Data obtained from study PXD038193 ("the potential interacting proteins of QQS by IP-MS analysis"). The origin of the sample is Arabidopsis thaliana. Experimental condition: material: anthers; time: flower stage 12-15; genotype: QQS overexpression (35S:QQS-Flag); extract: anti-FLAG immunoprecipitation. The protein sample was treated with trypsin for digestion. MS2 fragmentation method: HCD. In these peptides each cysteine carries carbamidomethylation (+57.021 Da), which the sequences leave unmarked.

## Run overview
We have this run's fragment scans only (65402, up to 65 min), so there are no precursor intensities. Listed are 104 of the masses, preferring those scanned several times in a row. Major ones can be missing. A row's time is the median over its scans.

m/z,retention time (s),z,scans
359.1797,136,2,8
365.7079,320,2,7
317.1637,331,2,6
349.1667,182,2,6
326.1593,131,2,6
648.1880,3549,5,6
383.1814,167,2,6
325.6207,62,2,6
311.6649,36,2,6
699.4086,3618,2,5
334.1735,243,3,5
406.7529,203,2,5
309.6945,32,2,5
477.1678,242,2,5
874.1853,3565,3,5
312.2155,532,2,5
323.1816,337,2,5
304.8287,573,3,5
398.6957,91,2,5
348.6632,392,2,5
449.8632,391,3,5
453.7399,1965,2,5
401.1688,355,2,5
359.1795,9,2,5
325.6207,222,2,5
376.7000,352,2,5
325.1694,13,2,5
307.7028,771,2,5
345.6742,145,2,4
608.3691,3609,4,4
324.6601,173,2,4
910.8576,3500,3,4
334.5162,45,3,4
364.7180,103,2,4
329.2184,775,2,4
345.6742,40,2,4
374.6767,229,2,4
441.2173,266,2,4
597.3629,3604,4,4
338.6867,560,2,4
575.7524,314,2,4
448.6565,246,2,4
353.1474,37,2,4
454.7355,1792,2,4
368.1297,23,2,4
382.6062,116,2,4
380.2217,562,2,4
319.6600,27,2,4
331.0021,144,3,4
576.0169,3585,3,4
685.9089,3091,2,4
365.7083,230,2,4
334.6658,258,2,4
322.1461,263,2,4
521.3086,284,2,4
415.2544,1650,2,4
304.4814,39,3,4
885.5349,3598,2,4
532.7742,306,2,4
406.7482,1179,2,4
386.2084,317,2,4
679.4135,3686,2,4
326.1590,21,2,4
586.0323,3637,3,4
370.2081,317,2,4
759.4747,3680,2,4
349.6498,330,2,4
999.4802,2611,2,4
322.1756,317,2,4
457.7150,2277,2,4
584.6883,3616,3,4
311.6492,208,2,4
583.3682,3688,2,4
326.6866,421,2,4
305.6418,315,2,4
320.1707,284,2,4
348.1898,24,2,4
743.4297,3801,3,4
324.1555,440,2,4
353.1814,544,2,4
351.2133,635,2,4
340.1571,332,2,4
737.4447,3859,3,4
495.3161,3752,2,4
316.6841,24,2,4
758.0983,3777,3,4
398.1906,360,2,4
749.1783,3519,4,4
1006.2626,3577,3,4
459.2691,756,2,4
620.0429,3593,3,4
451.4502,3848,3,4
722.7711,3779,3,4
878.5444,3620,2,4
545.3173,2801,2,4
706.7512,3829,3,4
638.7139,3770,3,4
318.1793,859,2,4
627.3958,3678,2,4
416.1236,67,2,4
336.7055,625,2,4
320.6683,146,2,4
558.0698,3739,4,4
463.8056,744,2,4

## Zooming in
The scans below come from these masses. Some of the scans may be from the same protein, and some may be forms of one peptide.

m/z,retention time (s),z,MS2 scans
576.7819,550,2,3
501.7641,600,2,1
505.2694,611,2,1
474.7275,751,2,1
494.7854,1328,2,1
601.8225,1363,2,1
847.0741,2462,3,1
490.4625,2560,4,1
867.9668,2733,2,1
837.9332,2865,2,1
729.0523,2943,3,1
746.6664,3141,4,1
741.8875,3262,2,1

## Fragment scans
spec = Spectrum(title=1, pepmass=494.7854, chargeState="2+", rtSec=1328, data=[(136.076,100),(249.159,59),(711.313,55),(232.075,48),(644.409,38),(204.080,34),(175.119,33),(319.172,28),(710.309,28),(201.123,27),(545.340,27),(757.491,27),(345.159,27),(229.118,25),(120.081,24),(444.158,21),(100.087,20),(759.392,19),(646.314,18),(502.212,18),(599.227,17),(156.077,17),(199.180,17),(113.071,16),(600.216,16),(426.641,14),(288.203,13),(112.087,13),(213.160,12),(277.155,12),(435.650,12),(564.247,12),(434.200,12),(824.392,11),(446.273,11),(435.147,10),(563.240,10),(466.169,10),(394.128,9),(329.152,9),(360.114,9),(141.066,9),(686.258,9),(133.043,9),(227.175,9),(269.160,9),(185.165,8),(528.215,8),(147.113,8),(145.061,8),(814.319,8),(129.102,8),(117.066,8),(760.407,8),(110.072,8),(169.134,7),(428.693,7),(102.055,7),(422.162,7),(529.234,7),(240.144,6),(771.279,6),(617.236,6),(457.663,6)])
Peak identities: 175.119 = y1 +R | 446.273 = y4 +ATV | 545.340 = y5 +V | 644.409 = y6 +V | 757.491 = y7 +I | 232.075 = b2 +CA | 345.159 = b3 +I | 133.043 = a1 | 204.080 = a2 | 112.087 = immonium R-NH3
Likeliest peptide: CAIVVATVR [99%]

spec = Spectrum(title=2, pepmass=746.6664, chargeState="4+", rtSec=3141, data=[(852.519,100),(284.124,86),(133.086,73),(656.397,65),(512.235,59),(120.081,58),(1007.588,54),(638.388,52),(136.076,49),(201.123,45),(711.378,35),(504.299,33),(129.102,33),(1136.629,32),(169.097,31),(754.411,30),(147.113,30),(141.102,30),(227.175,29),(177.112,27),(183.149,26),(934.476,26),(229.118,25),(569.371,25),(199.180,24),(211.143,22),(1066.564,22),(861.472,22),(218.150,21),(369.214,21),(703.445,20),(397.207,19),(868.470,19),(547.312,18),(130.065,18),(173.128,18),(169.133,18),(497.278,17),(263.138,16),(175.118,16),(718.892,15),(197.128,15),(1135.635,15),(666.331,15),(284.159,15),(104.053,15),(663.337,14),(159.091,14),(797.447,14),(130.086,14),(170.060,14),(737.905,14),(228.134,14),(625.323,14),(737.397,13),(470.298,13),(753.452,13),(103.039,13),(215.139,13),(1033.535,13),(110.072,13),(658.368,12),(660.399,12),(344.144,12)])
Peak identities: 147.113 = y1 +K | 218.150 = y2 +A | 547.312 = y5 +SEI | 660.399 = y6 +I | 797.447 = y7 +H | 1007.588 = y9 +PL | 504.299 = y9++ | 1136.629 = y10 +E | 718.892 = y13++ +NSV | 754.411 = y14++ +A | 868.470 = y16++ +DI | 1066.564 = y20++ | 711.378 = y20+++ | 470.298 = b4 | 569.371 = b5 +V | 656.397 = b6 +S | 753.452 = b7 +P | 852.519 = b8 +V | 1135.635 = b11 +PAD | 129.102 = y1-H2O | 130.086 = y1-NH3 | 201.123 = y2-NH3 | 177.112 = b3-H2O++ | 638.388 = b6-H2O | 141.102 = int(PA-CO) | 169.097 = int(PA) | 169.133 = int(PV-CO) | 183.149 = int(PL-CO) | 197.128 = int(PV) | 211.143 = int(PL) | 229.118 = int(EV) | 284.124 = int(PAD) | 284.159 = int(VSP) | 344.144 = int(DID) | 397.207 = int(PADI) | 512.235 = int(PADID) | 625.323 = int(PADIDI) | 110.072 = immonium H
Likeliest peptide: KLEVVSPVPADIDIANSVEPLHISEIAK [99%]

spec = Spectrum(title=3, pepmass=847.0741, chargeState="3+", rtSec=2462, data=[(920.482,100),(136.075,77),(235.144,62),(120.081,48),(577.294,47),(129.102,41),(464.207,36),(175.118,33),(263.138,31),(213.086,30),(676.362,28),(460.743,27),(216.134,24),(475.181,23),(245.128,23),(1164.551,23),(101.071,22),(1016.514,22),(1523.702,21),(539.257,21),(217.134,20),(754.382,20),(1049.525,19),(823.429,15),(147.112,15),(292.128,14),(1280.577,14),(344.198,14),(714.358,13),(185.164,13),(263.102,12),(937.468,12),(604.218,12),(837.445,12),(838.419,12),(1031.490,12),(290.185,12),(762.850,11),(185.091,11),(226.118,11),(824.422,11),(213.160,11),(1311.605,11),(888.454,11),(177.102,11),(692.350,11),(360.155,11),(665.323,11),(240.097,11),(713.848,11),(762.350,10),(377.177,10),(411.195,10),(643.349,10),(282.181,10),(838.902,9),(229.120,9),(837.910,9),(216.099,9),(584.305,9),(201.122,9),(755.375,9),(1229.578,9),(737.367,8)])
Peak identities: 175.118 = y1 +R | 377.177 = y3 +SD | 464.207 = y4 +S | 577.294 = y5 +L | 676.362 = y6 +V | 823.429 = y7 +F | 920.482 = y8 +P | 460.743 = y8++ | 1049.525 = y9 +E | 1164.551 = y10 +D | 1311.605 = y11 +F | 1523.702 = y13 +PD | 762.350 = y13++ | 263.138 = b2 +VY | 888.454 = b8 | 1016.514 = b9 +Q | 360.155 = y3-NH3 | 245.128 = b2-H2O | 235.144 = a2 | 185.091 = int(PD-CO) | 185.164 = int(VL-CO) | 201.122 = int(LS) | 213.086 = int(PD) | 213.160 = int(VL) | 216.134 = int(SK) | 226.118 = int(PQ) | 263.102 = int(DF) | 344.198 = int(PFV) | 411.195 = int(PQGQ) | 475.181 = int(PDFD) | 539.257 = int(PQGQQ) | 101.071 = immonium Q | 120.081 = immonium F | 136.075 = immonium Y | 762.850 = y13++ iso1
Likeliest peptide: VYSKPQGQQPDFDEPFVLSSDR [99%]

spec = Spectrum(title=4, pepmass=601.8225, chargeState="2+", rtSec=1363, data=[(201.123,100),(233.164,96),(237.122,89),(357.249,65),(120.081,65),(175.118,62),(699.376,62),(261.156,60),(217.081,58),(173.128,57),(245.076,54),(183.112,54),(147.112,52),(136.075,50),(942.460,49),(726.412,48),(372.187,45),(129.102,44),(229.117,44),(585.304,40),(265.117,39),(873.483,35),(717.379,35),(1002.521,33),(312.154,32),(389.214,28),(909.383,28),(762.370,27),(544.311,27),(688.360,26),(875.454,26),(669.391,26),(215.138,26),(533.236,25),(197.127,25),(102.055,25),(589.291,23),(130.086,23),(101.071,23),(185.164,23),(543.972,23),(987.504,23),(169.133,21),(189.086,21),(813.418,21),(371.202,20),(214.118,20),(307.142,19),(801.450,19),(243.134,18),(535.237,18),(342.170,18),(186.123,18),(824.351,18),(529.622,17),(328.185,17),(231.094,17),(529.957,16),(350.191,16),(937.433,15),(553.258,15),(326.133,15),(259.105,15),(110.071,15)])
Peak identities: 175.118 = y1 +R | 762.370 = y7 | 875.454 = y8 +I | 544.311 = y10++ +IV | 229.117 = b2 +DI | 328.185 = b3 +V | 201.123 = a2
Likeliest peptide: DIVITNDGTVR [70%]; alternatively LSGNISGTDPLK picked at isotope +1 [10%]
The fragments do not clearly separate these candidates.

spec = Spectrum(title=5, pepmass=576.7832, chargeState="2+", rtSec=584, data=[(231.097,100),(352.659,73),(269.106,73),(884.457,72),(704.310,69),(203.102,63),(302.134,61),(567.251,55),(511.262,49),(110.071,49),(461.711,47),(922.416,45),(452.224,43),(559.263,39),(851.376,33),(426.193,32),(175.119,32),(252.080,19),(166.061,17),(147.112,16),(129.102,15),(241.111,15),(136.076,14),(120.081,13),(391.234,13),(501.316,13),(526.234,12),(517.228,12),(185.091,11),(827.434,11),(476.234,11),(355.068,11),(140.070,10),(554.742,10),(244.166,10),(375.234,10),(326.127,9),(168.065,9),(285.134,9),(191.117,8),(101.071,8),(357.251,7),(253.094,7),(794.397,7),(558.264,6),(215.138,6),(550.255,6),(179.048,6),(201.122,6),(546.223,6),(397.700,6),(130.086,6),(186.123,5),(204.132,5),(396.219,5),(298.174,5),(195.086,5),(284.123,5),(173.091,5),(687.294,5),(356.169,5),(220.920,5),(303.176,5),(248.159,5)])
Peak identities: 175.119 = y1 +R | 303.176 = y3 +AG | 501.316 = y5 +VV | 827.434 = y9 | 884.457 = y10 +G | 511.262 = y11++ +H | 269.106 = b2 +MH | 326.127 = b3 +G | 241.111 = a2 | 110.071 = immonium H
Likeliest peptide: MHGGGPDVVAGR [99%]

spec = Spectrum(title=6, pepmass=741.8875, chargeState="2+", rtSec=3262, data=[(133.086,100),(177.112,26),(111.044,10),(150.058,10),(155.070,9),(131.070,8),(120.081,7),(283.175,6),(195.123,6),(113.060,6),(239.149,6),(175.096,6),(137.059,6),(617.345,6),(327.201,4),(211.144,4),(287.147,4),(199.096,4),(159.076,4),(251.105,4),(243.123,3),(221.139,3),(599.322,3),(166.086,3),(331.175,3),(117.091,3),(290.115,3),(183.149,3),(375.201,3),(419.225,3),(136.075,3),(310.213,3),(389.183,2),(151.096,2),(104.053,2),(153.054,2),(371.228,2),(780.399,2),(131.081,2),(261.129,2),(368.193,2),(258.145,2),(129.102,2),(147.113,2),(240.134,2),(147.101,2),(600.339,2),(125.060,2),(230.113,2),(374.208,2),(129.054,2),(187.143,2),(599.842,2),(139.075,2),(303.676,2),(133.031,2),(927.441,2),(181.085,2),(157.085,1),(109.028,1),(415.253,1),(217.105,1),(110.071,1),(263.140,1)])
Peak identities: 150.058 = y1 +M | 251.105 = y2 +T | 617.345 = y6 | 780.399 = y7 +Y | 258.145 = b3 +GSI | 290.115 = y3-H2O | 389.183 = y4-H2O | 599.322 = y6-H2O | 240.134 = b3-H2O | 368.193 = b5-H2O | 104.053 = immonium M | 120.081 = immonium F | 136.075 = immonium Y
Likeliest peptide: GSIGAGFIYPLVGTM [70%]

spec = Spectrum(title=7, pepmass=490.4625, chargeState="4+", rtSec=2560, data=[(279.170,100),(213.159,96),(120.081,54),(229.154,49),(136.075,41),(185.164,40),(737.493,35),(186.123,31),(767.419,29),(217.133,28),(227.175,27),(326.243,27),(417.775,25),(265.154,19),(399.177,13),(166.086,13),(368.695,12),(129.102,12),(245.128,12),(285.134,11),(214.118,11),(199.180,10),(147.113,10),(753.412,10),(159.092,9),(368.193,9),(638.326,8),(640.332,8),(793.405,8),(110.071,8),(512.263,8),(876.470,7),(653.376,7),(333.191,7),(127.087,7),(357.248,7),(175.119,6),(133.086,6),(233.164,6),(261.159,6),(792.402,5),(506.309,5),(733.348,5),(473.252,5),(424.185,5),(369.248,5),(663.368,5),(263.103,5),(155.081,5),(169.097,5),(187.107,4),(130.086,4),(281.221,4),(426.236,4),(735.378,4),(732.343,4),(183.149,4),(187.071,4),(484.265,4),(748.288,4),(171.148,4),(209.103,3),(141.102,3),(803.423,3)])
Peak identities: 748.288 = y6 | 424.185 = y7++ +V | 399.177 = y15++++ | 209.103 = y2-H2O | 110.071 = immonium H | 120.081 = immonium F
Likeliest peptide: FSMDAGAFDAVVCSHHAH [35%]

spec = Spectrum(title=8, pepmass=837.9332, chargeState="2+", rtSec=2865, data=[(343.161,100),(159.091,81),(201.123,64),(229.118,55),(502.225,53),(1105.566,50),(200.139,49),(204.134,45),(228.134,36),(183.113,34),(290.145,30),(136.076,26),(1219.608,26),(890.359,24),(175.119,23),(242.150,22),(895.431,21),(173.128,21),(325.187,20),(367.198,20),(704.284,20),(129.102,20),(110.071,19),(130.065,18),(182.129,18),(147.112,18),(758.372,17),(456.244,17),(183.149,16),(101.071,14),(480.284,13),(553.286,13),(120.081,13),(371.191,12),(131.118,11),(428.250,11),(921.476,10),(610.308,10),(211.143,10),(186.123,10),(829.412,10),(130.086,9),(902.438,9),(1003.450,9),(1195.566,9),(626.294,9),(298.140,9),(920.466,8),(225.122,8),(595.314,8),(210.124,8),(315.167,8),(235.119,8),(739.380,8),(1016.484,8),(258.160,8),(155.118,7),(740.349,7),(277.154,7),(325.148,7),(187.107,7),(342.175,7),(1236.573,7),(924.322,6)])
Peak identities: 147.112 = y1 +K | 204.134 = y2 +G | 367.198 = y3 +Y | 480.284 = y4 +L | 595.314 = y5 +D | 758.372 = y6 +Y | 895.431 = y7 +H | 1105.566 = y9 +PL | 553.286 = y9++ | 1219.608 = y10 +N | 610.308 = y10++ | 229.118 = b2 +DL | 343.161 = b3 +N | 456.244 = b4 +I | 1195.566 = b10 | 129.102 = y1-H2O | 130.086 = y1-NH3 | 186.123 = y2-H2O | 187.107 = y2-NH3 | 325.148 = b3-H2O | 201.123 = a2 | 315.167 = a3 | 428.250 = a4 | 829.412 = p-NH3++ | 183.149 = int(PL-CO) | 200.139 = int(LN-CO) | 211.143 = int(PL) | 228.134 = int(LN) | 277.154 = int(LY) | 325.187 = int(INP) | 342.175 = int(NIN) | 626.294 = int(PLHYD) | 739.380 = int(PLHYDL) | 110.071 = immonium H | 136.076 = immonium Y
Likeliest peptide: DLNINPLHYDLYGK [90%]
Probably co-isolated: IQEVPHEGPMCDLLWSDPDDR (3+), giving 175.119 = y1 | 242.150 = b2 | 290.145 = y2 | 371.191 = b3 | 502.225 = y4 | 704.284 = y6 | 890.359 = y7 | 1003.450 = y8

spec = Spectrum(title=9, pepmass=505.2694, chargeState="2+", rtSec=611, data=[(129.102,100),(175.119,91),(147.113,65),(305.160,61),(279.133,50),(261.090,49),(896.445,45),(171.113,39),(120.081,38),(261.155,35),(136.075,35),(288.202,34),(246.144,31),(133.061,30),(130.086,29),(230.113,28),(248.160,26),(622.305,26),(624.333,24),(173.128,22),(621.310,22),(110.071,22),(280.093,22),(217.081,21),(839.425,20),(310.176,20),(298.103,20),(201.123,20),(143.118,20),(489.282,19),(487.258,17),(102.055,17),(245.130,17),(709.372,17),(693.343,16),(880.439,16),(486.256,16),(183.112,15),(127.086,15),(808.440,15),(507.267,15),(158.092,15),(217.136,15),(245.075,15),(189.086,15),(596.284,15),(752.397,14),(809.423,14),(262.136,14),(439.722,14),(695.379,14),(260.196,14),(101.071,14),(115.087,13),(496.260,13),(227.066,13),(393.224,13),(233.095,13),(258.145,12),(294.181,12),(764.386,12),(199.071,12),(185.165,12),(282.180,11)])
Peak identities: 147.113 = y1 +K | 310.176 = y2 +Y | 624.333 = y6 | 752.397 = y8 +GA | 839.425 = y9 +S | 896.445 = y10 +G | 171.113 = b2 +IG | 258.145 = b3 +S | 129.102 = y1-H2O | 130.086 = y1-NH3 | 439.722 = y10-H2O++ | 143.118 = a2 | 496.260 = p-H2O++ | 136.075 = immonium Y
Likeliest peptide: IGSGAGGTVYK [99%]

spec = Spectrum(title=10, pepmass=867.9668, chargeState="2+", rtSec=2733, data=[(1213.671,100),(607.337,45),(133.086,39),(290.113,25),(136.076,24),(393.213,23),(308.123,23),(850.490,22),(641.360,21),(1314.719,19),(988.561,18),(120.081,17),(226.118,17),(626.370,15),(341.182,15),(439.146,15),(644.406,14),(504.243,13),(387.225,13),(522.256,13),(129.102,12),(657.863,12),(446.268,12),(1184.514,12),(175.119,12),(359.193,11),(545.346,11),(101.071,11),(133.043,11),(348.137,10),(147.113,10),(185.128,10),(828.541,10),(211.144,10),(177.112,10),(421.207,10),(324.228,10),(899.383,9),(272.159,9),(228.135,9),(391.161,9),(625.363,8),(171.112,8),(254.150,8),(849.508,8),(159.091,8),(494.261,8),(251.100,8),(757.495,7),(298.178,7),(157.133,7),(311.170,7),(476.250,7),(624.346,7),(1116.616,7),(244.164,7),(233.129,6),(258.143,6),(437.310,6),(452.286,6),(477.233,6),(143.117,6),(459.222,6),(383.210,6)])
Against scan 1, this peptide measures about 746.36 Da heavier. Recurring here: scan 1's y1, y4, y5, y6 and y7.
Peak identities: 175.119 = y1 +R | 446.268 = y4 +ATV | 545.346 = y5 +V | 644.406 = y6 +V | 757.495 = y7 +I | 988.561 = y9 +CA | 1116.616 = y10 +Q | 1213.671 = y11 +P | 607.337 = y11++ | 1314.719 = y12 +T | 657.863 = y12++ | 251.100 = b2 +YS | 308.123 = b3 +G | 421.207 = b4 +L | 522.256 = b5 +T | 290.113 = b3-H2O | 504.243 = b5-H2O | 393.213 = a4 | 494.261 = a5 | 143.117 = int(GL-CO) | 157.133 = int(AI-CO) | 171.112 = int(GL) | 185.128 = int(AI) | 226.118 = int(PQ) | 254.150 = int(GLT-H2O) | 258.143 = int(SGL) | 272.159 = int(GLT) | 359.193 = int(SGLT) | 101.071 = immonium Q | 133.043 = immonium C(cam) | 136.076 = immonium Y
Likeliest peptide: YSGLTPQCAIVVATVR [99%]

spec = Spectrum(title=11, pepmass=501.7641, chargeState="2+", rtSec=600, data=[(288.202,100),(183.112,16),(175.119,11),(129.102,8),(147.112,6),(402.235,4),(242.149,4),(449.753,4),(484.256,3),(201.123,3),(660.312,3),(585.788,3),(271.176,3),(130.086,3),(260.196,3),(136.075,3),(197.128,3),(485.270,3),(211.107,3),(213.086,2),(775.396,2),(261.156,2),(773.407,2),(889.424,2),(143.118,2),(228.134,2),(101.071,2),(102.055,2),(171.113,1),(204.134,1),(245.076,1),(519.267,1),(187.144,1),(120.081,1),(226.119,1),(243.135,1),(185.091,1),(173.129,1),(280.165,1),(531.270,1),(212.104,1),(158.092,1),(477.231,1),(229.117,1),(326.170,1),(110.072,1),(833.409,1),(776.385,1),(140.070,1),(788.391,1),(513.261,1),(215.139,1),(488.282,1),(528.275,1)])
Peak identities: 147.112 = y1 +K | 204.134 = y2 +G | 280.165 = y5++ +LNQ | 775.396 = y7 +TD | 889.424 = y8 +N | 228.134 = b2 +IN | 129.102 = y1-H2O | 130.086 = y1-NH3 | 211.107 = b2-NH3 | 101.071 = immonium Q
Likeliest peptide: INTDLNQGK [90%]

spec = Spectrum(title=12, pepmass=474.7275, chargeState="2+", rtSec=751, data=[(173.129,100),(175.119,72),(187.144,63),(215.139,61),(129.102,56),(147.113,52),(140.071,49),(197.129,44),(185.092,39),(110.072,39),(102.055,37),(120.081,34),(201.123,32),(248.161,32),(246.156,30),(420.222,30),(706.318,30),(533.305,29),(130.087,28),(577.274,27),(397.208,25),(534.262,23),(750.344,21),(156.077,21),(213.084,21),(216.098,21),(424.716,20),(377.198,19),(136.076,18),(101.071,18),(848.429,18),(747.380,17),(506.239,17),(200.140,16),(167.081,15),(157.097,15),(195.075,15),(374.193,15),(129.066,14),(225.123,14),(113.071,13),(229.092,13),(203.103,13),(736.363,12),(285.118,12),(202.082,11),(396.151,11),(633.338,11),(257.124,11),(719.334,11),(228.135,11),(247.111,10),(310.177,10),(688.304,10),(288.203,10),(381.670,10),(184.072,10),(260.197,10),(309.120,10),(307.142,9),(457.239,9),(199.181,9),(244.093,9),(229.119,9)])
Peak identities: 175.119 = y1 +R | 246.156 = y2 +A | 377.198 = y3 +M | 506.239 = y4 +E | 577.274 = y5 +A | 706.318 = y6 +E | 688.304 = y6-H2O | 225.123 = b2-H2O | 102.055 = a1 | 215.139 = a2
Likeliest peptide: EIEAEMAR [95%]
Probably co-isolated: ETNNLTNVHSYK (3+), giving 147.113 = y1 | 310.177 = y2 | 397.208 = y3 | 633.338 = y5 | 747.380 = y6 | 848.429 = y7

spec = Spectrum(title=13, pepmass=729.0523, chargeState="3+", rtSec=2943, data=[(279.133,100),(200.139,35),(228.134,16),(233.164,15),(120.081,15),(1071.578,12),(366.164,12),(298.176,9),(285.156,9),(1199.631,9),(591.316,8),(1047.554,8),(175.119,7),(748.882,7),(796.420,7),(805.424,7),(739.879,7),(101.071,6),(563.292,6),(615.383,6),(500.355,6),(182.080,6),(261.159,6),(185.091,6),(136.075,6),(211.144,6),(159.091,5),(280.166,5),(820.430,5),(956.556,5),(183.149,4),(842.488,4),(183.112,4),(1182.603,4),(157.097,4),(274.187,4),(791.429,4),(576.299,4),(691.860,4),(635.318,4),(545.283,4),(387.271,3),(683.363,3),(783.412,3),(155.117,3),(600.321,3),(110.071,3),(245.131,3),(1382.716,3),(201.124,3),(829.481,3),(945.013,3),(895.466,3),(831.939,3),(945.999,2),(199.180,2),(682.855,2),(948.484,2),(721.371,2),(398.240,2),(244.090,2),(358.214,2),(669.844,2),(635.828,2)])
Peak identities: 182.080 = y1 +Y | 279.133 = y2 +P | 366.164 = y3 +S | 576.299 = y5 +PL | 228.134 = b2 +NI | 285.156 = b3 +G | 398.240 = b4 +L | 683.363 = b7 +GLD | 948.484 = b9 +QH | 1047.554 = b10 +V | 669.844 = b13++ +PGH | 748.882 = b15++ +GT | 805.424 = b16++ +I | 739.879 = b15-H2O++ | 796.420 = b16-H2O++ | 200.139 = a2 | 157.097 = int(SP-CO) | 183.112 = int(LS-H2O) | 183.149 = int(IP-CO) | 185.091 = int(SP) | 201.124 = int(LS) | 211.144 = int(IP) | 244.090 = int(DQ) | 280.166 = int(PLS-H2O) | 298.176 = int(PLS) | 563.292 = int(PGHGTI) | 101.071 = immonium Q | 110.071 = immonium H | 136.075 = immonium Y
Likeliest peptide: NIGLGLDQHVPGHGTIPLSPY [99%]

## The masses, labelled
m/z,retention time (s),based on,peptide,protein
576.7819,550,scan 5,MHGGGPDVVAGR,THFS
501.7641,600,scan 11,INTDLNQGK,MKK4
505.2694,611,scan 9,IGSGAGGTVYK,MKK4 (or a close relative)
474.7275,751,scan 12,EIEAEMAR,DRG1 (or a close relative)
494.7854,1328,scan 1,CAIVVATVR,THFS
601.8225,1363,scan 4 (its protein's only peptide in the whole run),DIVITNDGTVR (uncertain),"NRPE1, if the peptide is right (rests on one peptide)"
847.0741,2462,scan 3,VYSKPQGQQPDFDEPFVLSSDR,DRG1
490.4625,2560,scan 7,FSMDAGAFDAVVCSHHAH (only a guess),"THFS, if the peptide is right"
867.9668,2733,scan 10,YSGLTPQCAIVVATVR,THFS
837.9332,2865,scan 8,DLNINPLHYDLYGK,THFS
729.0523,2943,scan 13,NIGLGLDQHVPGHGTIPLSPY,At1g68590
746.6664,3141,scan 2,KLEVVSPVPADIDIANSVEPLHISEIAK,THFS
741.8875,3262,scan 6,GSIGAGFIYPLVGTM (uncertain),"THFS, if the peptide is right"

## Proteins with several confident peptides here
- Scans 1, 2, 5, 8 and 10: 5 peptides of Formate--tetrahydrofolate ligase (THFS, Q9SPK5). These scans cover residues 7-48, 386-401 and 405-416 of its 634 residues. Scans 6 and 7 may belong here too.
- Scans 3 and 12: 2 peptides of Developmentally-regulated G-protein 1 (DRG1, Q9LQK0). These scans cover residues 9-16 and 292-313 of its 399 residues. 1 of the peptides could also come from a close relative.
- Scans 9 and 11: 2 peptides of Mitogen-activated protein kinase kinase 4 (MKK4, O80397). These scans cover residues 85-95 and 243-251 of its 366 residues. 1 of the peptides could also come from a close relative.